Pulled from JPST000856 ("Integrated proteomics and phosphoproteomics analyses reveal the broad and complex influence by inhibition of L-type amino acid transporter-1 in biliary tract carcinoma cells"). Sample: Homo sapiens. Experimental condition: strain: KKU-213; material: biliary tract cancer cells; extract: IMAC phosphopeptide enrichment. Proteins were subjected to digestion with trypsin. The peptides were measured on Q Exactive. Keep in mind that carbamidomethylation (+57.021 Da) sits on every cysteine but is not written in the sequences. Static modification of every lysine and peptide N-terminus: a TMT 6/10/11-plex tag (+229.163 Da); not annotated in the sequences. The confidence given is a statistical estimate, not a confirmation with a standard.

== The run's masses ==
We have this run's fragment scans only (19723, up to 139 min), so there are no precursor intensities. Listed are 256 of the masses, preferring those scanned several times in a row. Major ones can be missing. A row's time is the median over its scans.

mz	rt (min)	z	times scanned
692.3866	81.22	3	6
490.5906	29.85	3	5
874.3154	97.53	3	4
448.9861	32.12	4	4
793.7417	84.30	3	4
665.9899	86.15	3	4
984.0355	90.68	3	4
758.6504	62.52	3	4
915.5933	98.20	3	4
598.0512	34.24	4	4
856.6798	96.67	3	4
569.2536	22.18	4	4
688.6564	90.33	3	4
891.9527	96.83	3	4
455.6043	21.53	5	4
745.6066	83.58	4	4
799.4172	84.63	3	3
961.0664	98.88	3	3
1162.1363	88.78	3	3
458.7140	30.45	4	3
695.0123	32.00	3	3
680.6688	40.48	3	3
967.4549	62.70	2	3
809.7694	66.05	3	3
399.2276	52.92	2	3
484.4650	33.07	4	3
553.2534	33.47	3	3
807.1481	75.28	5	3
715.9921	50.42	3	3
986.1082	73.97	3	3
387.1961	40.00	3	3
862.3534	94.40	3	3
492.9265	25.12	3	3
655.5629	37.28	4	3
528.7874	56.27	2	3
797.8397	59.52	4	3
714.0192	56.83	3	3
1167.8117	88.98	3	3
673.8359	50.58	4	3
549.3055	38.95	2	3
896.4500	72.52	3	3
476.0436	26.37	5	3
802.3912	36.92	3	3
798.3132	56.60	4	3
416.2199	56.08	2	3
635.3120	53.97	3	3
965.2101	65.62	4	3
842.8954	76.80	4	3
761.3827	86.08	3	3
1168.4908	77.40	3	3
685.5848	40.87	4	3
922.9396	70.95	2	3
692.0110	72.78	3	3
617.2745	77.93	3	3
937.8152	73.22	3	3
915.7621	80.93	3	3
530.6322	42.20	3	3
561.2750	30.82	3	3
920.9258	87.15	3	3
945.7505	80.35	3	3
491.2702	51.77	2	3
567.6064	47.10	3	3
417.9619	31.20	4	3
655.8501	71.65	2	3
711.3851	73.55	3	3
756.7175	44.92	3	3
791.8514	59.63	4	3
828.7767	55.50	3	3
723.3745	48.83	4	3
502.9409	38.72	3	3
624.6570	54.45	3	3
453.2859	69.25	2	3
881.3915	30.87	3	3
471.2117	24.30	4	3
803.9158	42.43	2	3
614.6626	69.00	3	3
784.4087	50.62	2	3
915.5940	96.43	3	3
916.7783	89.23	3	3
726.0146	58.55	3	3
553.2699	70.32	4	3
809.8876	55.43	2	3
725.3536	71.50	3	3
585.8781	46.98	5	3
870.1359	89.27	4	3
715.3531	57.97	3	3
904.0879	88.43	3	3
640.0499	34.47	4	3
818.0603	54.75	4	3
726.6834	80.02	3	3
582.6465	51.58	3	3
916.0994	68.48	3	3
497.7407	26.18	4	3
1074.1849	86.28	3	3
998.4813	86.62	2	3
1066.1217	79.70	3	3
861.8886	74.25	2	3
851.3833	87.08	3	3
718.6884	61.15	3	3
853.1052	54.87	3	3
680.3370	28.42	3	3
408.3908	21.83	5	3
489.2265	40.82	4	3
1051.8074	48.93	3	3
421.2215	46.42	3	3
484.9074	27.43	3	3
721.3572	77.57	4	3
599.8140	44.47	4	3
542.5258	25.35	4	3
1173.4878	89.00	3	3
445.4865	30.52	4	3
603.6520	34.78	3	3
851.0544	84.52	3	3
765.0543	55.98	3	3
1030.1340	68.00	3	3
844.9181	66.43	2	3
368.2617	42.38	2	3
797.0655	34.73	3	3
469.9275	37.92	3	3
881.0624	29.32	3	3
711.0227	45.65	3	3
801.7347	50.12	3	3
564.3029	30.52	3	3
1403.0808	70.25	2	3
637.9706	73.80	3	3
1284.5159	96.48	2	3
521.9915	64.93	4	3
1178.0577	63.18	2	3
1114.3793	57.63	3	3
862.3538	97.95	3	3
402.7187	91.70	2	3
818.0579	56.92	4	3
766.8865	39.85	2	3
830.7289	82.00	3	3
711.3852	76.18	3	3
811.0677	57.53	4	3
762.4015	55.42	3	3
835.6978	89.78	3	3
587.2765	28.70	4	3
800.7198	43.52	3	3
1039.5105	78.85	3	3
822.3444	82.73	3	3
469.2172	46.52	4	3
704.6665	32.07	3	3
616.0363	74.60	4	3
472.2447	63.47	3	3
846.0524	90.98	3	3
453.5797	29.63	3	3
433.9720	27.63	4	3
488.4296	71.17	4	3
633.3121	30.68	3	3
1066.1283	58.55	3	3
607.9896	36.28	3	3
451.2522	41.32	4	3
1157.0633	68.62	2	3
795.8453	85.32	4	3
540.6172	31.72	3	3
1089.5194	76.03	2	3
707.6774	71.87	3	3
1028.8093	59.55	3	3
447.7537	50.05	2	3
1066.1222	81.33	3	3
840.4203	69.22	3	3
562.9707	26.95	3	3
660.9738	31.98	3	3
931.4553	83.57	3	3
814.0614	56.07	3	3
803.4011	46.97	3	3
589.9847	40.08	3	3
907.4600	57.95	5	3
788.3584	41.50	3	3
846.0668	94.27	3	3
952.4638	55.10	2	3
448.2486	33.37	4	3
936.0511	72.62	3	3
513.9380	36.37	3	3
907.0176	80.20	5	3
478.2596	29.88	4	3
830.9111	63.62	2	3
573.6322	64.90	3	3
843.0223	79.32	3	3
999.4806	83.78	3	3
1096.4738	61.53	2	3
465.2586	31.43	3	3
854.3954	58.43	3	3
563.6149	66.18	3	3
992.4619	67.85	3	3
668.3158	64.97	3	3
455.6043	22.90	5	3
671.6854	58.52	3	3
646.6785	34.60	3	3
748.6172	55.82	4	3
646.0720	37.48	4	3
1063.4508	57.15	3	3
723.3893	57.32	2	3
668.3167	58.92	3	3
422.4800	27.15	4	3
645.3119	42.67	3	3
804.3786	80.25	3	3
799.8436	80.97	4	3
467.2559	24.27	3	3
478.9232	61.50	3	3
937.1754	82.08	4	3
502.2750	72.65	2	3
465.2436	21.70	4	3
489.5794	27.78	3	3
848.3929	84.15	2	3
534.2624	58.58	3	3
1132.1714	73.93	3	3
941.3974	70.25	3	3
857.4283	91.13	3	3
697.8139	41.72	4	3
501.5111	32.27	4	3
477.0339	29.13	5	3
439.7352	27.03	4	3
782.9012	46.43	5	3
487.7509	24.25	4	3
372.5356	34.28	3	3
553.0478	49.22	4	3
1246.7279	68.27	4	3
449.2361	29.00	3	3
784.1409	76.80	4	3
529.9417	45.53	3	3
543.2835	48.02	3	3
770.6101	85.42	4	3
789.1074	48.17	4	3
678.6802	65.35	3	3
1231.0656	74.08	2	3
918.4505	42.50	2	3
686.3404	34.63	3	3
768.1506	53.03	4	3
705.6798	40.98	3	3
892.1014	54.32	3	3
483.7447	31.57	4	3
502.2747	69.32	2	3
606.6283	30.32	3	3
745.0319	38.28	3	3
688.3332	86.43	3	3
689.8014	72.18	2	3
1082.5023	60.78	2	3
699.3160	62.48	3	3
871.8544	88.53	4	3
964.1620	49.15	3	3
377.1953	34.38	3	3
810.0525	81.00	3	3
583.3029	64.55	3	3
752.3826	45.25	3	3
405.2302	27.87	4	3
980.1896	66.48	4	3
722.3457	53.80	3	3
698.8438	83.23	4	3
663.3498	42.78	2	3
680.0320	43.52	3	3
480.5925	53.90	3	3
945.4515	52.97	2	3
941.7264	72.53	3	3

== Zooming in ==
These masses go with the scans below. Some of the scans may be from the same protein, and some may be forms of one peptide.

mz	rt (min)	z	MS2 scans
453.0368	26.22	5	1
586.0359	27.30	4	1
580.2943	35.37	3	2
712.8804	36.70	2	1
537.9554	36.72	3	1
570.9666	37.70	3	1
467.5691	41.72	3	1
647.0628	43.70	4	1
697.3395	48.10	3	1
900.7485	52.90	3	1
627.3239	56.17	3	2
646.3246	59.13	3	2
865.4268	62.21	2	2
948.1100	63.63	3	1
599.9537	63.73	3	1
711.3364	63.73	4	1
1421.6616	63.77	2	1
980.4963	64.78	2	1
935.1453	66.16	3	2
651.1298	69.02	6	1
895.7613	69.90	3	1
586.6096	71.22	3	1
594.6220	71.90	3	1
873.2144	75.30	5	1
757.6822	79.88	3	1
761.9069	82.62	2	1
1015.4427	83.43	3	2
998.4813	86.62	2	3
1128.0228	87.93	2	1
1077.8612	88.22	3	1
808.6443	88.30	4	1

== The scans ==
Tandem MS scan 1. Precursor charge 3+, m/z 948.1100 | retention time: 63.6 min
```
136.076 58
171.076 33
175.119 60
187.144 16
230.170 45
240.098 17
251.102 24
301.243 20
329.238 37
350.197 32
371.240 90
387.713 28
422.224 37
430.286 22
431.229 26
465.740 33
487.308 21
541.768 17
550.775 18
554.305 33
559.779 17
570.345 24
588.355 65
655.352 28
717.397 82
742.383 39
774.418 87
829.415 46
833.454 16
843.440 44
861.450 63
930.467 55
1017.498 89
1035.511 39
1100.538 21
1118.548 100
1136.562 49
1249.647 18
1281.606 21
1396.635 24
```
Putative peptide: VTGTEGSSSTLVDYTSTSSTGGS[Phospho]PVR (confidence 98%)
Protein: E3 ubiquitin-protein ligase RBBP6 (RBBP6, Q7Z6E9)
Explained peaks:
- 175.119: y(1)+
- 371.240: y(3)+
- 329.238: b(1)+
- 430.286: b(2)+
- 487.308: b(3)+
- 588.355: b(4)+
- 717.397: b(5)+
- 774.418: b(6)+
- 861.450: b(7)+
- 1035.511: b(9)+
- 1136.562: b(10)+
- 1249.647: b(11)+
- 554.305: y(6)-H3PO4+
- 655.352: y(7)-H3PO4+
- 742.383: y(8)-H3PO4+
- 829.415: y(9)-H3PO4+
- 465.740: y(10)-H3PO4++
- 559.779: y(12)-H3PO4++
- 1281.606: y(13)-H3PO4+
- 1396.635: y(14)-H3PO4+
- 570.345: b(4)-H2O+
- 843.440: b(7)-H2O+
- 930.467: b(8)-H2O+
- 1017.498: b(9)-H2O+
- 1118.548: b(10)-H2O+
- 301.243: a(1)+
- 833.454: a(7)+
- 136.076: Y immonium
- 230.170: whole tag

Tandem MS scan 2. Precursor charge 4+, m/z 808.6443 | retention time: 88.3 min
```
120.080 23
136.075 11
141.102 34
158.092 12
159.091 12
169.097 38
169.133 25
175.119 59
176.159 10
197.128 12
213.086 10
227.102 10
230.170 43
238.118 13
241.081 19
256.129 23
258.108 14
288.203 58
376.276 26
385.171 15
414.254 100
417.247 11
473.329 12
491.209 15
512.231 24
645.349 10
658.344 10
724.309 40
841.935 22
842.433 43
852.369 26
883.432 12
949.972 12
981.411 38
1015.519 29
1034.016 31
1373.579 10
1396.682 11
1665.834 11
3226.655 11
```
Putative peptide: TT[Phospho]PDQELAPASEPVWERPWSVEEIR (confidence 90%) / T[Phospho]TPDQELAPASEPVWERPWSVEEIR (confidence 10%)
The site of the modification is ambiguous.
Protein: WASH complex subunit 2A (WASHC2A, Q641Q2)
Explained peaks (best match):
- 175.119: y(1)+
- 288.203: y(2)+
- 417.247: y(3)+
- 1015.519: y(8)+
- 841.935: y(13)++
- 949.972: y(15)++
- 1034.016: y(17)++
- 512.231: b(2)+
- 724.309: b(4)+
- 852.369: b(5)+
- 981.411: b(6)+
- 158.092: y(1)-NH3+
- 1665.834: y(13)-NH3+
- 414.254: b(2)-H3PO4+
- 883.432: b(6)-H3PO4+
- 141.102: internal AP-CO
- 169.097: internal AP
- 169.133: internal PV-CO
- 197.128: internal PV
- 213.086: internal PD
- 227.102: internal EP
- 238.118: internal PAS-H2O
- 256.129: internal PAS
- 258.108: internal QE
- 385.171: internal PASE
- 159.091: W immonium
- 230.170: whole tag
- 842.433: y(13)++ isotope

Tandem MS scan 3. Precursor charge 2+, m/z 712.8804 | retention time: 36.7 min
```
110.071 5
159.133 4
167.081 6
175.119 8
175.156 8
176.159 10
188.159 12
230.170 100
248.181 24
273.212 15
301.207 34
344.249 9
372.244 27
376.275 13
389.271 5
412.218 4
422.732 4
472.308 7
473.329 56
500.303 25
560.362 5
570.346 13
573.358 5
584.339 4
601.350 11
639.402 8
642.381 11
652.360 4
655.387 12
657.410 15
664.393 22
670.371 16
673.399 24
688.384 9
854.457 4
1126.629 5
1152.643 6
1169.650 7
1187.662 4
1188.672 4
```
Putative peptide: AAQTS[Phospho]PSPK (confidence 95%)
Protein: ATP synthase F(1) complex subunit beta, mitochondrial (ATP5F1B, P06576)
Explained peaks:
- 376.275: y(1)+
- 473.329: y(2)+
- 560.362: y(3)+
- 657.410: y(4)+
- 301.207: b(1)+
- 372.244: b(2)+
- 500.303: b(3)+
- 601.350: b(4)+
- 639.402: y(4)-H2O+
- 670.371: b(5)-H3PO4+
- 854.457: b(7)-H3PO4+
- 273.212: a(1)+
- 344.249: a(2)+
- 472.308: a(3)+
- 573.358: a(4)+
- 230.170: whole tag

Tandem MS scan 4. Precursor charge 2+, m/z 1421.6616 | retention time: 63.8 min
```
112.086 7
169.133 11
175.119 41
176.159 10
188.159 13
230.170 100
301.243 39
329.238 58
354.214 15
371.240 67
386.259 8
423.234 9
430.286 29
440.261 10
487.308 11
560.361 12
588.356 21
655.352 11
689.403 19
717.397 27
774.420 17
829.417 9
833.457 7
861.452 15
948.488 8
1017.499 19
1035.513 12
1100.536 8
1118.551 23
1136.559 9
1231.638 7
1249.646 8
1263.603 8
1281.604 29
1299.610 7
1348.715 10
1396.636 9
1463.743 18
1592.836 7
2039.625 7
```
The same neutral mass as scan 1, in a different charge state and at about the same time. The peaks in common include scan 1's b(5)+, b(6)+, b(7)+, b(9)+, b(10)+, b(11)+, y(1)+ and y(3)+.
Putative peptide: VTGTEGSSSTLVDYTSTSSTGGS[Phospho]PVR (confidence 95%)
Protein: E3 ubiquitin-protein ligase RBBP6 (RBBP6, Q7Z6E9)
Explained peaks:
- 175.119: y(1)+
- 371.240: y(3)+
- 329.238: b(1)+
- 430.286: b(2)+
- 487.308: b(3)+
- 588.356: b(4)+
- 717.397: b(5)+
- 774.420: b(6)+
- 861.452: b(7)+
- 948.488: b(8)+
- 1035.513: b(9)+
- 1136.559: b(10)+
- 1249.646: b(11)+
- 1348.715: b(12)+
- 1463.743: b(13)+
- 354.214: y(3)-NH3+
- 440.261: y(4)-H3PO4+
- 655.352: y(7)-H3PO4+
- 829.417: y(9)-H3PO4+
- 1281.604: y(13)-H3PO4+
- 1396.636: y(14)-H3PO4+
- 1017.499: b(9)-H2O+
- 1118.551: b(10)-H2O+
- 1231.638: b(11)-H2O+
- 301.243: a(1)+
- 560.361: a(4)+
- 689.403: a(5)+
- 833.457: a(7)+
- 112.086: R-NH3 immonium
- 230.170: whole tag

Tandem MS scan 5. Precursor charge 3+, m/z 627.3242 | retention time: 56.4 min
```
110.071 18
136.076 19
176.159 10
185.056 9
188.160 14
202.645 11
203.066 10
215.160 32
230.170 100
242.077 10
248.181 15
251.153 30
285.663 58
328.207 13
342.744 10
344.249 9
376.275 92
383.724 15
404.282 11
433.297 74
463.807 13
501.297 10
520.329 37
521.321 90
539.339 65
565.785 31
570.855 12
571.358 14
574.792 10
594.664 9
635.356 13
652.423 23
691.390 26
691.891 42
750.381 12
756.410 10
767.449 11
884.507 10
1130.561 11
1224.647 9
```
Putative peptide: RDS[Phospho]LTGSSDLYK (confidence 90%)
Protein: Pumilio homolog 1 (PUM1, Q14671)
Explained peaks:
- 376.275: y(1)+
- 539.339: y(2)+
- 652.423: y(3)+
- 767.449: y(4)+
- 501.297: b(2)+
- 251.153: b(2)++
- 285.663: b(3)-H3PO4++
- 1130.561: b(9)-H3PO4+
- 565.785: b(9)-H3PO4++
- 594.664: precursor-H3PO4+++
- 136.076: Y immonium
- 230.170: whole tag

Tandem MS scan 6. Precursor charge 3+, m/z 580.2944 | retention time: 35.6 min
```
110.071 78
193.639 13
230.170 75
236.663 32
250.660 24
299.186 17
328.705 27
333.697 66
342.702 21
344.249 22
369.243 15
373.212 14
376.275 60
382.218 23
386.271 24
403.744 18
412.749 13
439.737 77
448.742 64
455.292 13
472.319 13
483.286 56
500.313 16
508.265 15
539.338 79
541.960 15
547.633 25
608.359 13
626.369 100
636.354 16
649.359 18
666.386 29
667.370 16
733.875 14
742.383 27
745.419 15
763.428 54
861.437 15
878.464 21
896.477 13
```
Putative peptide: RNPSPDHS[Phospho]YK (confidence 70%) / RNPS[Phospho]PDHSYK (confidence 25%)
The site of the modification is ambiguous.
Protein: U2 small nuclear ribonucleoprotein auxiliary factor 35 kDa subunit-related protein 2 (ZRSR2, Q15696)
Explained peaks (best match):
- 376.275: y(1)+
- 539.338: y(2)+
- 386.271: b(1)+
- 193.639: b(1)++
- 500.313: b(2)+
- 250.660: b(2)++
- 299.186: b(3)++
- 342.702: b(4)++
- 896.477: b(6)+
- 448.742: b(6)++
- 608.359: y(3)-H3PO4+
- 745.419: y(4)-H3PO4+
- 373.212: y(4)-H3PO4++
- 483.286: b(2)-NH3+
- 666.386: b(4)-H2O+
- 667.370: b(4)-NH3+
- 333.697: b(4)-H2O++
- 878.464: b(6)-H2O+
- 439.737: b(6)-H2O++
- 508.265: b(7)-H2O++
- 472.319: a(2)+
- 547.633: precursor-H3PO4+++
- 110.071: H immonium
- 230.170: whole tag

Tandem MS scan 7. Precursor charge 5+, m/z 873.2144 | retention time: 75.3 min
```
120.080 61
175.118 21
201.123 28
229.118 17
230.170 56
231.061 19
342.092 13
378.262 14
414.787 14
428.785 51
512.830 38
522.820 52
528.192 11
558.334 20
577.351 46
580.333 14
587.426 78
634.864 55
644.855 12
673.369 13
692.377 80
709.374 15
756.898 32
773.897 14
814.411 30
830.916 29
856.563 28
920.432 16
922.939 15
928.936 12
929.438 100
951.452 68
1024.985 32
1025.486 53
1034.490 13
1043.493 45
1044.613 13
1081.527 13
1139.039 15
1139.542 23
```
Putative peptide: no reliable match

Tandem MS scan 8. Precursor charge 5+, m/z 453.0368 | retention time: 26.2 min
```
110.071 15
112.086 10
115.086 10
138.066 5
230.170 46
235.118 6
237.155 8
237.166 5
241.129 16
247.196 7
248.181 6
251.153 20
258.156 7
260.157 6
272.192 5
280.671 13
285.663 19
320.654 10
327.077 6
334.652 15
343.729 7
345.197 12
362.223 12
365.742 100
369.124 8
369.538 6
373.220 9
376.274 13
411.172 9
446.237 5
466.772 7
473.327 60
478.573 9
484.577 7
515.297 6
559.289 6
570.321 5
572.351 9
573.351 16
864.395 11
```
Putative peptide: DRS[Phospho]PHRSSPSDTRPK (confidence 95%)
Protein: PHD finger protein 6 (PHF6, Q8IWS0)
Explained peaks:
- 376.274: y(1)+
- 473.327: y(2)+
- 237.166: y(2)++
- 365.742: y(4)++
- 466.772: y(6)++
- 515.297: y(7)++
- 345.197: b(1)+
- 251.153: b(2)++
- 334.652: b(3)++
- 570.321: b(3)-H3PO4+
- 285.663: b(3)-H3PO4++
- 235.118: internal PH
- 258.156: internal TR
- 110.071: H immonium
- 112.086: R-NH3 immonium
- 230.170: whole tag

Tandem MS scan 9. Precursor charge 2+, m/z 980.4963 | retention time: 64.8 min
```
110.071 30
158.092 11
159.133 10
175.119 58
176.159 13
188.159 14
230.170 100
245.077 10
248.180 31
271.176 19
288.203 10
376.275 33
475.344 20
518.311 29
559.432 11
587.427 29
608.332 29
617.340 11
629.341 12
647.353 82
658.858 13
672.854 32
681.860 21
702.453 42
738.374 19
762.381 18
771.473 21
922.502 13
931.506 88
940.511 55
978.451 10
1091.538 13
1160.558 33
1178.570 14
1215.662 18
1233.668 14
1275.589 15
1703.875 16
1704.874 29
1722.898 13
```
Putative peptide: KDS[Phospho]ISEDEMVLR (confidence 99%)
Protein: WD and tetratricopeptide repeats protein 1 (WDTC1, Q8N5D0)
Explained peaks:
- 175.119: y(1)+
- 288.203: y(2)+
- 518.311: y(4)+
- 647.353: y(5)+
- 762.381: y(6)+
- 978.451: y(8)+
- 1091.538: y(9)+
- 587.427: b(1)+
- 702.453: b(2)+
- 158.092: y(1)-NH3+
- 271.176: y(2)-NH3+
- 629.341: y(5)-H2O+
- 1160.558: y(10)-H3PO4+
- 1275.589: y(11)-H3PO4+
- 771.473: b(3)-H3PO4+
- 1215.662: b(7)-H3PO4+
- 608.332: b(7)-H3PO4++
- 672.854: b(8)-H3PO4++
- 738.374: b(9)-H3PO4++
- 559.432: a(1)+
- 931.506: precursor-H3PO4++
- 245.077: internal ED
- 230.170: whole tag

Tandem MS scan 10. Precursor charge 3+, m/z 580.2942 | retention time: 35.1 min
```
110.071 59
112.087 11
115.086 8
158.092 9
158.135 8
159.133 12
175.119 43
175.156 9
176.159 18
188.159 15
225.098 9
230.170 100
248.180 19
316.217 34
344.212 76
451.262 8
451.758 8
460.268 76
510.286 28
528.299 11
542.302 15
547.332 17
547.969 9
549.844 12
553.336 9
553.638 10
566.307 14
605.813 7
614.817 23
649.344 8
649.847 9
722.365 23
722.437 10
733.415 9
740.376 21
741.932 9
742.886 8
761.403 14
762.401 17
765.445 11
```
Putative peptide: NPS[Phospho]PDHSYKR (confidence 80%) / NPSPDHS[Phospho]YKR (confidence 10%)
The site of the modification is ambiguous.
Protein: U2 small nuclear ribonucleoprotein auxiliary factor 35 kDa subunit-related protein 2 (ZRSR2, Q15696)
Explained peaks (best match):
- 175.119: y(1)+
- 460.268: y(5)++
- 566.307: y(7)++
- 344.212: b(1)+
- 158.092: y(1)-NH3+
- 765.445: y(4)-NH3+
- 451.262: y(5)-H2O++
- 451.758: y(5)-NH3++
- 649.344: y(9)-H3PO4++
- 510.286: b(3)-H3PO4+
- 722.365: b(5)-H3PO4+
- 316.217: a(1)+
- 225.098: internal HS
- 110.071: H immonium
- 112.087: R-NH3 immonium
- 230.170: whole tag
- 649.847: y(9)-H3PO4++ isotope

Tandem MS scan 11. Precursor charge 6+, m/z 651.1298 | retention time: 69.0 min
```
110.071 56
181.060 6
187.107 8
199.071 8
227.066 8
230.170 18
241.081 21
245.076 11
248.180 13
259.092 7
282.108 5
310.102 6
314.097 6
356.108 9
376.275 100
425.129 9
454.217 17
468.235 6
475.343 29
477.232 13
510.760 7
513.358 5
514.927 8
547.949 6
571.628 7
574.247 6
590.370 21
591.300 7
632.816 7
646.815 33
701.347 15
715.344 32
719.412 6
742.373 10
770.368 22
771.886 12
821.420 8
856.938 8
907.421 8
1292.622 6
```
Putative peptide: none found

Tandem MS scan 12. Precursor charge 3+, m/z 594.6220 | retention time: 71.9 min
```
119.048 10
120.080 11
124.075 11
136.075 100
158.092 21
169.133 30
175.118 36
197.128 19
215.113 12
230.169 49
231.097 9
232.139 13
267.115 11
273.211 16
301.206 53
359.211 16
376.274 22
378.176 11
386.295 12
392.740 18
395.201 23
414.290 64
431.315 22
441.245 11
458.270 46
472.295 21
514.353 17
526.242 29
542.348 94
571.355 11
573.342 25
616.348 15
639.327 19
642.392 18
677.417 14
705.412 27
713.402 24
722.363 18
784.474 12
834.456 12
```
Putative peptide: ALQYEQT[Phospho]LMYGR (confidence 99%)
Protein: Chloride channel protein 2 (CLCN2, P51788)
Explained peaks:
- 175.118: y(1)+
- 232.139: y(2)+
- 395.201: y(3)+
- 526.242: y(4)+
- 639.327: y(5)+
- 301.206: b(1)+
- 414.290: b(2)+
- 542.348: b(3)+
- 705.412: b(4)+
- 834.456: b(5)+
- 158.092: y(1)-NH3+
- 215.113: y(2)-NH3+
- 378.176: y(3)-NH3+
- 722.363: y(6)-H3PO4+
- 273.211: a(1)+
- 386.295: a(2)+
- 514.353: a(3)+
- 677.417: a(4)+
- 136.075: Y immonium
- 230.169: whole tag

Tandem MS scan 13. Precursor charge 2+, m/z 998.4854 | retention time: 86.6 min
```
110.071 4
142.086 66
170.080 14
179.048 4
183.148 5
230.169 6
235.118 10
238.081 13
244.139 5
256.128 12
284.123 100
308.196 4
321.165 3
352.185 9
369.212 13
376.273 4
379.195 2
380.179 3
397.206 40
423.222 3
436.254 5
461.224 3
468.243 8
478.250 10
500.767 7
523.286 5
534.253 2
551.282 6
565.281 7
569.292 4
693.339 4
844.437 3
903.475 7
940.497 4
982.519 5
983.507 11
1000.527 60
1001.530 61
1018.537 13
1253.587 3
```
Putative peptide: unidentified

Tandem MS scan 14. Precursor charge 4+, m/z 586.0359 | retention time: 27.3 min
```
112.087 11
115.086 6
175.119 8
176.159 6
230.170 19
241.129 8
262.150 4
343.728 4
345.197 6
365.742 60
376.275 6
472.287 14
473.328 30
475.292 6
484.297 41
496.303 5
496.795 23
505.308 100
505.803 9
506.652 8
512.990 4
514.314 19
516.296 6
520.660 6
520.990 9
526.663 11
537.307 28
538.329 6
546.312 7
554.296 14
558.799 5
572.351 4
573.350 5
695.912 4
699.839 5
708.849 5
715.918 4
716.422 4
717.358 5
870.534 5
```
Putative peptide: DRS[Phospho]PHRSS[Phospho]PSDTRPK (confidence 30%) / DRS[Phospho]PHRS[Phospho]SPSDTRPK (confidence 15%) / DRSPHRS[Phospho]S[Phospho]PSDTRPK (confidence 10%) / DRS[Phospho]PHRSSPS[Phospho]DTRPK (confidence 10%)
The site of the modification is ambiguous.
Protein: PHD finger protein 6 (PHF6, Q8IWS0), if the peptide is right
Explained peaks (best match):
- 376.275: y(1)+
- 473.328: y(2)+
- 365.742: y(4)++
- 345.197: b(1)+
- 699.839: b(10)-H3PO4++
- 112.087: R-NH3 immonium
- 230.170: whole tag

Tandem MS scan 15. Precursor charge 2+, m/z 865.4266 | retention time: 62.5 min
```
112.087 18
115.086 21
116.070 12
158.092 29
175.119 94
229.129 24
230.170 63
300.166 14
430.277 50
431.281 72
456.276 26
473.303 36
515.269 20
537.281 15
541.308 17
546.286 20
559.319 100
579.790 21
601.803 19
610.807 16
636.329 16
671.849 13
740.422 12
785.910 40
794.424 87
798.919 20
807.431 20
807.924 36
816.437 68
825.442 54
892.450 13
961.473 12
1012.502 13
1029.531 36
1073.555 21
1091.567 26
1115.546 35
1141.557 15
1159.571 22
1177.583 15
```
Putative peptide: SRPTS[Phospho]FADELAAR (confidence 95%)
Protein: WASH complex subunit 2A (WASHC2A, Q641Q2) (or a close relative)
Explained peaks:
- 175.119: y(1)+
- 430.277: y(4)+
- 559.319: y(5)+
- 892.450: y(8)+
- 473.303: b(2)+
- 158.092: y(1)-NH3+
- 229.129: y(2)-NH3+
- 300.166: y(3)-NH3+
- 541.308: y(5)-H2O+
- 961.473: y(9)-H3PO4+
- 1159.571: y(11)-H3PO4+
- 456.276: b(2)-NH3+
- 740.422: b(5)-H3PO4+
- 1073.555: b(8)-H3PO4+
- 537.281: b(8)-H3PO4++
- 601.803: b(9)-H3PO4++
- 816.437: precursor-H3PO4++
- 112.087: R-NH3 immonium
- 230.170: whole tag

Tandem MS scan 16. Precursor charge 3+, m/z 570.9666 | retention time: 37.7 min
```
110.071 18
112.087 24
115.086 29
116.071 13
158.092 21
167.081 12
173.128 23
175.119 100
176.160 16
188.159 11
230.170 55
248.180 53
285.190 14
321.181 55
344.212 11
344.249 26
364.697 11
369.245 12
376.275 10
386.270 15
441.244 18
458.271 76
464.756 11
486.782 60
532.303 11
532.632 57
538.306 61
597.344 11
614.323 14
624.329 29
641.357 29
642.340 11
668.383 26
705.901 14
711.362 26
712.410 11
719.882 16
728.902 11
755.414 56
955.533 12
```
Putative peptide: RAS[Phospho]DSLSARPSVR (confidence 99%)
Protein: Phospholipid-transporting ATPase IG (ATP11C, Q8NB49)
Explained peaks:
- 175.119: y(1)+
- 458.271: y(4)+
- 486.782: y(9)++
- 386.270: b(1)+
- 158.092: y(1)-NH3+
- 441.244: y(4)-NH3+
- 597.344: y(5)-NH3+
- 668.383: y(6)-NH3+
- 755.414: y(7)-NH3+
- 955.533: y(9)-NH3+
- 614.323: y(12)-H3PO4++
- 641.357: b(4)-H3PO4+
- 321.181: b(4)-H3PO4++
- 364.697: b(5)-H3PO4++
- 464.756: b(7)-H3PO4++
- 538.306: precursor-H3PO4+++
- 112.087: R-NH3 immonium
- 230.170: whole tag

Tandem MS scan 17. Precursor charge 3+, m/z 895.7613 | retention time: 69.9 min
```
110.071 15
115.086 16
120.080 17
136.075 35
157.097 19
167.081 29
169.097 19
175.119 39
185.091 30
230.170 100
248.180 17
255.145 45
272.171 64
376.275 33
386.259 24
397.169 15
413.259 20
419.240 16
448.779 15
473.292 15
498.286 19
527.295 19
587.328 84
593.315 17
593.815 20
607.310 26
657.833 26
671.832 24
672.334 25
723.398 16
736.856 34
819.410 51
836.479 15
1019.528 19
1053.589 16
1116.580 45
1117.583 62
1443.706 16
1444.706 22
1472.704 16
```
Putative peptide: ERPQLAECEEPSIYS[Phospho]PAFPR (confidence 99%)
Protein: Membrane-associated phosphatidylinositol transfer protein 1 (PITPNM1, O00562)
Explained peaks:
- 175.119: y(1)+
- 272.171: y(2)+
- 419.240: y(3)+
- 587.328: y(5)+
- 1053.589: b(7)+
- 527.295: b(7)++
- 607.310: b(8)++
- 671.832: b(9)++
- 255.145: y(2)-NH3+
- 819.410: y(7)-H3PO4+
- 1019.528: y(9)-H3PO4+
- 1116.580: y(10)-H3PO4+
- 498.286: b(2)-NH3+
- 723.398: b(4)-NH3+
- 836.479: b(5)-NH3+
- 157.097: internal PS-CO
- 167.081: internal PS-H2O
- 169.097: internal PA
- 185.091: internal PS
- 120.080: F immonium
- 136.075: Y immonium
- 230.170: whole tag
- 672.334: b(9)++ isotope
- 1117.583: y(10)-H3PO4+ isotope

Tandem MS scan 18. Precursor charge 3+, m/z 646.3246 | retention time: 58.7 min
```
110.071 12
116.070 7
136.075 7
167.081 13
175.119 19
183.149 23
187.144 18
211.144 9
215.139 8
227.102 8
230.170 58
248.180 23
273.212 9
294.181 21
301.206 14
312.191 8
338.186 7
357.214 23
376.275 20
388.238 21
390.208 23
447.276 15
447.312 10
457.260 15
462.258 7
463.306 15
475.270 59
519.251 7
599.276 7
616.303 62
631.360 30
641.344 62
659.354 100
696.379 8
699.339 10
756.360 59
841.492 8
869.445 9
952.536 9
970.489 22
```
Putative peptide: ASSPSPLTIGT[Phospho]PESQR (confidence 99%)
Protein: mRNA-decapping enzyme 1A (DCP1A, Q9NPI6)
Explained peaks:
- 175.119: y(1)+
- 390.208: y(3)+
- 519.251: y(4)+
- 616.303: y(5)+
- 301.206: b(1)+
- 388.238: b(2)+
- 475.270: b(3)+
- 659.354: b(5)+
- 599.276: y(5)-NH3+
- 699.339: y(6)-H3PO4+
- 756.360: y(7)-H3PO4+
- 869.445: y(8)-H3PO4+
- 970.489: y(9)-H3PO4+
- 457.260: b(3)-H2O+
- 641.344: b(5)-H2O+
- 952.536: b(8)-H2O+
- 273.212: a(1)+
- 447.276: a(3)+
- 631.360: a(5)+
- 183.149: internal PL-CO
- 187.144: internal LT-CO
- 211.144: internal PL
- 215.139: internal LT
- 227.102: internal PE
- 294.181: internal PLT-H2O
- 312.191: internal PLT
- 230.170: whole tag

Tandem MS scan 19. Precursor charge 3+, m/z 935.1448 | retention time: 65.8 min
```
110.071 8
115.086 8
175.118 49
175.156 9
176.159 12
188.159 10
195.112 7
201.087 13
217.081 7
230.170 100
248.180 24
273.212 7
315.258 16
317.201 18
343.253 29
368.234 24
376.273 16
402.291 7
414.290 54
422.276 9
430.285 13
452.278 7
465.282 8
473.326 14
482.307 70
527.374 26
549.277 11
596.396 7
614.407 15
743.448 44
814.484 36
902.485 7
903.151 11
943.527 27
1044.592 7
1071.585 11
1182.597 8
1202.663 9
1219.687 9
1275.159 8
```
Putative peptide: IAISEAEQSGAAEGTASVS[Phospho]PRPPIR (confidence 90%)
Protein: Proline-rich protein 14 (PRR14, Q9BWN1)
Explained peaks:
- 175.118: y(1)+
- 482.307: y(4)+
- 368.234: y(6)++
- 343.253: b(1)+
- 414.290: b(2)+
- 527.374: b(3)+
- 614.407: b(4)+
- 743.448: b(5)+
- 814.484: b(6)+
- 943.527: b(7)+
- 1071.585: b(8)+
- 465.282: y(4)-NH3+
- 452.278: y(8)-H3PO4++
- 1219.687: y(12)-H3PO4+
- 596.396: b(4)-H2O+
- 315.258: a(1)+
- 902.485: precursor-H3PO4+++
- 195.112: internal PP
- 201.087: internal EA
- 217.081: internal SE
- 230.170: whole tag

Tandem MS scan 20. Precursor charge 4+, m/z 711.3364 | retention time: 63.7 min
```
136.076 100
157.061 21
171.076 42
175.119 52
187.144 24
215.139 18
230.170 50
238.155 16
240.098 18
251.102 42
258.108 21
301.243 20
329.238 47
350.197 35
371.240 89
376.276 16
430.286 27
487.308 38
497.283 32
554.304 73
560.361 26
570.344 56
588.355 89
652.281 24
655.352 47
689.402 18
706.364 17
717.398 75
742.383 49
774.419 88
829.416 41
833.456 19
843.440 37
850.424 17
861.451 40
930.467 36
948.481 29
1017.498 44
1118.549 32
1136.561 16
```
Same neutral mass as scan 4, in a different charge state and at about the same time. Recurring here: scan 4's b(4)+, b(5)+, b(6)+, b(7)+, b(8)+, b(10)+, y(1)+ and y(3)+.
Putative peptide: VTGTEGSSSTLVDYTSTSSTGGS[Phospho]PVR (confidence 99%)
Protein: E3 ubiquitin-protein ligase RBBP6 (RBBP6, Q7Z6E9)
Explained peaks:
- 175.119: y(1)+
- 371.240: y(3)+
- 652.281: y(6)+
- 329.238: b(1)+
- 430.286: b(2)+
- 487.308: b(3)+
- 588.355: b(4)+
- 717.398: b(5)+
- 774.419: b(6)+
- 861.451: b(7)+
- 948.481: b(8)+
- 1136.561: b(10)+
- 497.283: y(5)-H3PO4+
- 554.304: y(6)-H3PO4+
- 655.352: y(7)-H3PO4+
- 742.383: y(8)-H3PO4+
- 829.416: y(9)-H3PO4+
- 570.344: b(4)-H2O+
- 843.440: b(7)-H2O+
- 930.467: b(8)-H2O+
- 1017.498: b(9)-H2O+
- 1118.549: b(10)-H2O+
- 301.243: a(1)+
- 560.361: a(4)+
- 689.402: a(5)+
- 833.456: a(7)+
- 187.144: internal TL-CO
- 215.139: internal TL
- 136.076: Y immonium
- 230.170: whole tag

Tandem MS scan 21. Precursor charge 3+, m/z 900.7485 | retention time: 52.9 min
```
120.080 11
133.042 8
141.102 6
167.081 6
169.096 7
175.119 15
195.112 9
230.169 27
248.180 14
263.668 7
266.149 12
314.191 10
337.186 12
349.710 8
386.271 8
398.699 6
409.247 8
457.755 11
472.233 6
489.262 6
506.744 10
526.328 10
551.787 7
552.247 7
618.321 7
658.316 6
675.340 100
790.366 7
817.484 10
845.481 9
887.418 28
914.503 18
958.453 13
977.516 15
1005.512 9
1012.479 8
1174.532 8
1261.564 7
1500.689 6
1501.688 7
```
Putative peptide: RAS[Phospho]TAFCPPAASSEAPDGPSSTAR (confidence 95%)
Protein: Membrane-associated phosphatidylinositol transfer protein 1 (PITPNM1, O00562)
Explained peaks:
- 175.119: y(1)+
- 618.321: y(6)+
- 675.340: y(7)+
- 790.366: y(8)+
- 887.418: y(9)+
- 958.453: y(10)+
- 1174.532: y(12)+
- 1261.564: y(13)+
- 1500.689: y(16)+
- 386.271: b(1)+
- 398.699: b(5)++
- 472.233: b(6)++
- 552.247: b(7)++
- 658.316: y(7)-NH3+
- 526.328: b(3)-H3PO4+
- 263.668: b(3)-H3PO4++
- 314.191: b(4)-H3PO4++
- 349.710: b(5)-H3PO4++
- 845.481: b(6)-H3PO4+
- 1005.512: b(7)-H3PO4+
- 551.787: b(8)-H3PO4++
- 141.102: internal PA-CO
- 169.096: internal PA
- 195.112: internal PP
- 266.149: internal PPA
- 337.186: internal PPAA
- 120.080: F immonium
- 133.042: C(cam) immonium
- 230.169: whole tag
- 1501.688: y(16)+ isotope

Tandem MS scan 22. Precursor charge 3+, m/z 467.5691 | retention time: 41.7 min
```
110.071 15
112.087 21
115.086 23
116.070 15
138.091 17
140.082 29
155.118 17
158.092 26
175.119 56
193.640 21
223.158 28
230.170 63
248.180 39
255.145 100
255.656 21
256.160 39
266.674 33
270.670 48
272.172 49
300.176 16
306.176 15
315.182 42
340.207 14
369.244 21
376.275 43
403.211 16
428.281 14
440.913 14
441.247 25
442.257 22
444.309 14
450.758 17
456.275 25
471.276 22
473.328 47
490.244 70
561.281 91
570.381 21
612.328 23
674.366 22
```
Putative peptide: RSSS[Phospho]IASMPR (confidence 65%) / RSS[Phospho]SIASMPR (confidence 25%) / RS[Phospho]SSIASMPR (confidence 5%)
The site of the modification is ambiguous.
Protein: RING finger protein 223 (RNF223, E7ERA6)
Explained peaks (best match):
- 175.119: y(1)+
- 272.172: y(2)+
- 403.211: y(3)+
- 490.244: y(4)+
- 561.281: y(5)+
- 674.366: y(6)+
- 193.640: b(1)++
- 158.092: y(1)-NH3+
- 255.145: y(2)-NH3+
- 456.275: b(2)-NH3+
- 315.182: b(4)-H3PO4++
- 450.758: b(7)-H3PO4++
- 112.087: R-NH3 immonium
- 230.170: whole tag

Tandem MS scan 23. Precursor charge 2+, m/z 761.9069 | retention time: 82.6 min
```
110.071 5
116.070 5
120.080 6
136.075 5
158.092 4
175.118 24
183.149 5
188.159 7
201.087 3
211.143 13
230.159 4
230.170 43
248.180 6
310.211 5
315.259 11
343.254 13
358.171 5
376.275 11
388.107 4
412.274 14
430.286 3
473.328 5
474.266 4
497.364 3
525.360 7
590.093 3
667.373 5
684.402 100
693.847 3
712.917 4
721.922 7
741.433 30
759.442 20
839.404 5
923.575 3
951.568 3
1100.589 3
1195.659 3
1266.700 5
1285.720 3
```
Putative peptide: LS[Phospho]LTDPLVAER (confidence 75%) / LSLT[Phospho]DPLVAER (confidence 25%)
The site of the modification is ambiguous.
Protein: Platelet glycoprotein Ib beta chain (GP1BB, P13224)
Explained peaks (best match):
- 175.118: y(1)+
- 474.266: y(4)+
- 684.402: y(6)+
- 343.254: b(1)+
- 839.404: b(5)+
- 158.092: y(1)-NH3+
- 358.171: y(3)-NH3+
- 667.373: y(6)-NH3+
- 412.274: b(2)-H3PO4+
- 525.360: b(3)-H3PO4+
- 741.433: b(5)-H3PO4+
- 951.568: b(7)-H3PO4+
- 315.259: a(1)+
- 712.917: precursor-H3PO4++
- 183.149: internal PL-CO
- 201.087: internal AE
- 211.143: internal PL
- 310.211: internal PLV
- 230.170: whole tag

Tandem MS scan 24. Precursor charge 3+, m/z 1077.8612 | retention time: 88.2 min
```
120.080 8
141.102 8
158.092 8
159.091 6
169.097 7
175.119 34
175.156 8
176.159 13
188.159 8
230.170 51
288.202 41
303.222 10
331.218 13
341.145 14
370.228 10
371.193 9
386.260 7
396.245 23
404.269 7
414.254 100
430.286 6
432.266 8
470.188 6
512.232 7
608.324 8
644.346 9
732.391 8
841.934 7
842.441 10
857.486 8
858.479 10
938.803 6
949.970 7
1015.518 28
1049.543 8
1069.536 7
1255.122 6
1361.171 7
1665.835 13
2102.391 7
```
Same neutral mass as scan 2, in a different charge state and at about the same time. The peaks in common include scan 2's b(2)+, y(1)+, y(2)+, y(8)+, y(13)++ and y(15)++.
Putative peptide: TT[Phospho]PDQELAPASEPVWERPWSVEEIR (confidence 85%)
Protein: WASH complex subunit 2A (WASHC2A, Q641Q2)
Explained peaks:
- 175.119: y(1)+
- 288.202: y(2)+
- 732.391: y(6)+
- 1015.518: y(8)+
- 841.934: y(13)++
- 949.970: y(15)++
- 1069.536: y(18)++
- 331.218: b(1)+
- 512.232: b(2)+
- 158.092: y(1)-NH3+
- 1665.835: y(13)-NH3+
- 414.254: b(2)-H3PO4+
- 303.222: a(1)+
- 141.102: internal AP-CO
- 169.097: internal AP
- 341.145: internal PDQ
- 371.193: internal QEL
- 470.188: internal PDQE
- 159.091: W immonium
- 230.170: whole tag
- 842.441: y(13)++ isotope

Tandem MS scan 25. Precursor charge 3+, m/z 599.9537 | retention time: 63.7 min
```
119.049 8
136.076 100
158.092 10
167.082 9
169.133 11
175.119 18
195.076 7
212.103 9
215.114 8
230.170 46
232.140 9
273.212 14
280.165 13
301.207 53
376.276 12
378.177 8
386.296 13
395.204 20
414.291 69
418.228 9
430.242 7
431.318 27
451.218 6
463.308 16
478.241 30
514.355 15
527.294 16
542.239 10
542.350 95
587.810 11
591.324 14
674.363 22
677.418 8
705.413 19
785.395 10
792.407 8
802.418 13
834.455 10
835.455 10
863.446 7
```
Compared with scan 12, this peptide measures about 16.00 Da heavier. Recurring here: that scan's b(1)+, b(2)+, b(3)+, b(4)+, b(5)+, y(1)+, y(2)+ and y(3)+. Moved by the same mass: that scan's y(4)+ to 542.239.
Putative peptide: ALQYEQT[Phospho]LM[Oxidation]YGR (confidence 99%)
Protein: Chloride channel protein 2 (CLCN2, P51788)
Explained peaks:
- 175.119: y(1)+
- 232.140: y(2)+
- 395.204: y(3)+
- 542.239: y(4)+
- 301.207: b(1)+
- 414.291: b(2)+
- 542.350: b(3)+
- 705.413: b(4)+
- 834.455: b(5)+
- 158.092: y(1)-NH3+
- 215.114: y(2)-NH3+
- 378.177: y(3)-NH3+
- 478.241: y(4)-CH4SO+
- 591.324: y(5)-CH4SO+
- 273.212: a(1)+
- 386.296: a(2)+
- 514.355: a(3)+
- 677.418: a(4)+
- 136.076: Y immonium
- 230.170: whole tag
- 835.455: b(5)+ isotope

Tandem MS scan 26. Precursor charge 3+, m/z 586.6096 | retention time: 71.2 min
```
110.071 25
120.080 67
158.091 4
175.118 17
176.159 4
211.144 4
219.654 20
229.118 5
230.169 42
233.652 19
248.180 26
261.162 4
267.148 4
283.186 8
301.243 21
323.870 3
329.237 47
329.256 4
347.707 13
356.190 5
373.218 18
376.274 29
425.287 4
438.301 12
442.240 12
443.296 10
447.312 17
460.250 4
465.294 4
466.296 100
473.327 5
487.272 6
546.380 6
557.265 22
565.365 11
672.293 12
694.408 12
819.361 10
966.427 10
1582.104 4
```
Putative peptide: VHVQFFDDS[Phospho]PTR isolated at M+1 (confidence 90%)
Protein: DNA mismatch repair protein Msh6 (MSH6, P52701)
Explained peaks:
- 175.118: y(1)+
- 373.218: y(3)+
- 329.237: b(1)+
- 466.296: b(2)+
- 233.652: b(2)++
- 565.365: b(3)+
- 283.186: b(3)++
- 158.091: y(1)-NH3+
- 356.190: y(3)-NH3+
- 442.240: y(4)-H3PO4+
- 557.265: y(5)-H3PO4+
- 672.293: y(6)-H3PO4+
- 819.361: y(7)-H3PO4+
- 966.427: y(8)-H3PO4+
- 301.243: a(1)+
- 438.301: a(2)+
- 110.071: H immonium
- 120.080: F immonium
- 230.169: whole tag

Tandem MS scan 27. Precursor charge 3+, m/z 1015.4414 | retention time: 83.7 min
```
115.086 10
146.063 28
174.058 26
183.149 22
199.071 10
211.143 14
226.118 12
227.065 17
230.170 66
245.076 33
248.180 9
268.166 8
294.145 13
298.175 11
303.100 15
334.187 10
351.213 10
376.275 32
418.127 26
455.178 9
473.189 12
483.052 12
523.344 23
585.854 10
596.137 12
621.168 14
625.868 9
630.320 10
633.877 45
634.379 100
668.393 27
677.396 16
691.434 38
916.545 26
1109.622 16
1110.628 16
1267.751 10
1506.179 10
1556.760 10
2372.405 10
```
Putative peptide: no peptide assigned

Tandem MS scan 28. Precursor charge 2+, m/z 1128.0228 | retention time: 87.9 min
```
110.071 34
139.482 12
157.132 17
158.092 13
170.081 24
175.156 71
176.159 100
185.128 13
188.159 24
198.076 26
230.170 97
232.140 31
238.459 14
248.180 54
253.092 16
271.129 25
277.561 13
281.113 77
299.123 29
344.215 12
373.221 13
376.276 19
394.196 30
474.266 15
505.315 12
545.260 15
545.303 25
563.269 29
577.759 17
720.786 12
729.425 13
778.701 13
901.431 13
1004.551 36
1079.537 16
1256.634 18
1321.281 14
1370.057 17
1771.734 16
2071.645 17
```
Putative peptide: S[Phospho]MDELNHDFQALALEGR (confidence 90%)
Protein: Pumilio homolog 1 (PUM1, Q14671)
Explained peaks:
- 232.140: y(2)+
- 474.266: y(4)+
- 545.303: y(5)+
- 729.425: y(7)+
- 1004.551: y(9)+
- 1256.634: y(11)+
- 158.092: y(1)-NH3+
- 545.260: b(3)-H3PO4+
- 901.431: b(6)-H3PO4+
- 110.071: H immonium
- 230.170: whole tag

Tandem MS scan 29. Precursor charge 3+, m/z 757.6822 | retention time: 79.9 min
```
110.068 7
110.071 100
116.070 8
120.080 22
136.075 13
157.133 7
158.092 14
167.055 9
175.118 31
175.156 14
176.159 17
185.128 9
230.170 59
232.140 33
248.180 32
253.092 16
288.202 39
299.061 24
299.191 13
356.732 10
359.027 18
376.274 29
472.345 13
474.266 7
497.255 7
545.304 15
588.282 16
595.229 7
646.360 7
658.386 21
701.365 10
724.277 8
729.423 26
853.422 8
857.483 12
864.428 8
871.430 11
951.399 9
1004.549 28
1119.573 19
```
Compared with scan 28, the neutral mass is about 15.99 Da heavier. Recurring here: scan 28's y(2)+, y(4)+, y(5)+, y(7)+ and y(9)+.
Putative peptide: S[Phospho]M[Oxidation]DELNHDFQALALEGR (confidence 99%)
Protein: Pumilio homolog 1 (PUM1, Q14671)
Explained peaks:
- 175.118: y(1)+
- 232.140: y(2)+
- 474.266: y(4)+
- 545.304: y(5)+
- 658.386: y(6)+
- 729.423: y(7)+
- 857.483: y(8)+
- 1004.549: y(9)+
- 1119.573: y(10)+
- 158.092: y(1)-NH3+
- 595.229: b(3)-CH4SO+
- 724.277: b(4)-CH4SO+
- 951.399: b(6)-CH4SO+
- 157.133: internal AL-CO
- 185.128: internal AL
- 253.092: internal HD
- 110.071: H immonium
- 120.080: F immonium
- 230.170: whole tag

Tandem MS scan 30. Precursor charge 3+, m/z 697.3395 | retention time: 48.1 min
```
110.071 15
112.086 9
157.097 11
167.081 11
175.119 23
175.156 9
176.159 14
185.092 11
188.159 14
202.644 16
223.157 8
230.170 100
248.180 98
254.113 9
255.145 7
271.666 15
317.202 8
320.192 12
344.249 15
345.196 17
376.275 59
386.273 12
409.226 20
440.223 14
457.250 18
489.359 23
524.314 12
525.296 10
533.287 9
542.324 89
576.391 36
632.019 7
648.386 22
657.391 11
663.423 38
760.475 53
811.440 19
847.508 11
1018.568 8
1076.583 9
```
Putative peptide: RSS[Phospho]PPS[Phospho]AGNSPSSLK (confidence 70%) / RS[Phospho]SPPS[Phospho]AGNSPSSLK (confidence 15%) / RSS[Phospho]PPSAGNS[Phospho]PSSLK (confidence 10%)
The site of the modification is ambiguous.
Protein: Krueppel-like factor 3 (KLF3, P57682)
Explained peaks (best match):
- 376.275: y(1)+
- 489.359: y(2)+
- 576.391: y(3)+
- 663.423: y(4)+
- 760.475: y(5)+
- 847.508: y(6)+
- 1018.568: y(8)+
- 386.273: b(1)+
- 542.324: b(3)-H3PO4+
- 271.666: b(3)-H3PO4++
- 320.192: b(4)-H3PO4++
- 112.086: R-NH3 immonium
- 230.170: whole tag

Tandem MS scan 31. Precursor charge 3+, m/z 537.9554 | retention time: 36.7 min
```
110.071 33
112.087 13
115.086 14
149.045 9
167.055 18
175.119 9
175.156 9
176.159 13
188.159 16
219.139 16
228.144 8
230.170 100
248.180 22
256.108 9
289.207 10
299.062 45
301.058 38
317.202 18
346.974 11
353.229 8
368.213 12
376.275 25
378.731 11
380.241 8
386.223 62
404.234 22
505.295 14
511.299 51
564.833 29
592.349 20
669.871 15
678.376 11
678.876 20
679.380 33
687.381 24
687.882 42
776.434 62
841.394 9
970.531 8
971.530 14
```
Putative peptide: SS[Phospho]PVRPSSEK (confidence 98%)
Protein: Lysine-specific demethylase 5B (KDM5B, Q9UGL1)
Explained peaks:
- 376.275: y(1)+
- 592.349: y(3)+
- 679.380: y(4)+
- 776.434: y(5)+
- 564.833: y(8)++
- 317.202: b(1)+
- 386.223: b(2)-H3PO4+
- 289.207: a(1)+
- 505.295: precursor-H3PO4+++
- 353.229: internal PVR
- 112.087: R-NH3 immonium
- 230.170: whole tag

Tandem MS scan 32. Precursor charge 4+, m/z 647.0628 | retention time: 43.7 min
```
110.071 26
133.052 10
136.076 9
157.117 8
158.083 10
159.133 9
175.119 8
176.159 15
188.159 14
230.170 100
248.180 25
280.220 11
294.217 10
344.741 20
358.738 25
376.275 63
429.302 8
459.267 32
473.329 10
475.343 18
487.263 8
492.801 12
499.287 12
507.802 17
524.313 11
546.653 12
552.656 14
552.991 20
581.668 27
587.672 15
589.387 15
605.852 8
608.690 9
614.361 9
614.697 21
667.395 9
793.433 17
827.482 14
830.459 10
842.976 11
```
Putative peptide: KCTS[Phospho]PRSS[Phospho]DTEENVK (confidence 30%) / KCTS[Phospho]PRS[Phospho]SDTEENVK (confidence 30%) / KCTS[Phospho]PRSSDT[Phospho]EENVK (confidence 15%)
The site of the modification is ambiguous.
Protein: Myc proto-oncogene protein (MYC, P01106), if the peptide is right
Explained peaks (best match):
- 376.275: y(1)+
- 475.343: y(2)+
- 589.387: y(3)+
- 294.217: b(1)++
- 830.459: y(5)-NH3+
- 459.267: b(4)-H3PO4++
- 507.802: b(5)-H3PO4++
- 230.170: whole tag

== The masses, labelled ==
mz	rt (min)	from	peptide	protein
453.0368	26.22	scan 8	DRS[Phospho]PHRSSPSDTRPK	PHF6
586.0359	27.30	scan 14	DRS[Phospho]PHRSS[Phospho]PSDTRPK (only a guess)	PHF6, if the peptide is right
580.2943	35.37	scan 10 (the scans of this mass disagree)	NPS[Phospho]PDHSYKR (site uncertain)	ZRSR2
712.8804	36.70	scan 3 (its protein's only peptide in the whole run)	AAQTS[Phospho]PSPK	ATP5F1B (rests on one peptide)
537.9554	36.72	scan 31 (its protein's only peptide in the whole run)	SS[Phospho]PVRPSSEK	KDM5B (rests on one peptide)
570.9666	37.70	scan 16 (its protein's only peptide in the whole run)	RAS[Phospho]DSLSARPSVR	ATP11C (rests on one peptide)
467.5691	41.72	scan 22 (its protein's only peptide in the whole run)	RSSS[Phospho]IASMPR (site uncertain)	RNF223 (rests on one peptide)
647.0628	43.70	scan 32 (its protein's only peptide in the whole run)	KCTS[Phospho]PRSS[Phospho]DTEENVK (only a guess)	MYC, if the peptide is right (rests on one peptide)
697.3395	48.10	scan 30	RSS[Phospho]PPS[Phospho]AGNSPSSLK (site uncertain)	KLF3
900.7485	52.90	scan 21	RAS[Phospho]TAFCPPAASSEAPDGPSSTAR	PITPNM1
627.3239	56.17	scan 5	RDS[Phospho]LTGSSDLYK	PUM1
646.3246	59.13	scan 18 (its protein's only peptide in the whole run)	ASSPSPLTIGT[Phospho]PESQR	DCP1A (rests on one peptide)
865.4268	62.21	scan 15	SRPTS[Phospho]FADELAAR	WASHC2A (or a close relative)
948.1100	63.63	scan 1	VTGTEGSSSTLVDYTSTSSTGGS[Phospho]PVR	RBBP6
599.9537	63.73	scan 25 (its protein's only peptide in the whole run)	ALQYEQT[Phospho]LM[Oxidation]YGR	CLCN2 (rests on one peptide)
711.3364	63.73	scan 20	VTGTEGSSSTLVDYTSTSSTGGS[Phospho]PVR	RBBP6
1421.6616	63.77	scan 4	VTGTEGSSSTLVDYTSTSSTGGS[Phospho]PVR	RBBP6
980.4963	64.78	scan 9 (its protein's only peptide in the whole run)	KDS[Phospho]ISEDEMVLR	WDTC1 (rests on one peptide)
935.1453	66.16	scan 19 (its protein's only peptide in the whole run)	IAISEAEQSGAAEGTASVS[Phospho]PRPPIR	PRR14 (rests on one peptide)
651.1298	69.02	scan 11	unlabelled	-
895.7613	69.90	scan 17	ERPQLAECEEPSIYS[Phospho]PAFPR	PITPNM1
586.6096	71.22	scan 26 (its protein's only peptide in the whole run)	VHVQFFDDS[Phospho]PTR isolated at M+1	MSH6 (rests on one peptide)
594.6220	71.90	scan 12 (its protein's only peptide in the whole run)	ALQYEQT[Phospho]LMYGR	CLCN2 (rests on one peptide)
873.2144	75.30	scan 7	unlabelled	-
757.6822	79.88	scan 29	S[Phospho]M[Oxidation]DELNHDFQALALEGR	PUM1
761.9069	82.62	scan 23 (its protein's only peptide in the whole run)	LS[Phospho]LTDPLVAER (site uncertain)	GP1BB (rests on one peptide)
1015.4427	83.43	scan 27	unlabelled	-
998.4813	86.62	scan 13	unlabelled	-
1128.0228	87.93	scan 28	S[Phospho]MDELNHDFQALALEGR	PUM1
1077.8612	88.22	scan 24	TT[Phospho]PDQELAPASEPVWERPWSVEEIR	WASHC2A
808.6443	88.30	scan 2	TT[Phospho]PDQELAPASEPVWERPWSVEEIR (site uncertain)	WASHC2A

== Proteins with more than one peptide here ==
- Scans 2, 15 and 24: 2 peptides of WASH complex subunit 2A (WASHC2A, Q641Q2). These scans cover residues 5-29 and 284-296 of its 1341 residues. 1 of the peptides could also come from a close relative.
- Scans 5, 28 and 29: 2 peptides of Pumilio homolog 1 (PUM1, Q14671). These scans cover residues 124-140 and 707-718 of its 1186 residues.
- Scans 6 and 10: 2 peptides of U2 small nuclear ribonucleoprotein auxiliary factor 35 kDa subunit-related protein 2 (ZRSR2, Q15696). These scans cover residues 381-391 of its 482 residues.
- Scans 17 and 21: 2 peptides of Membrane-associated phosphatidylinositol transfer protein 1 (PITPNM1, O00562). These scans cover residues 662-685 and 882-901 of its 1244 residues.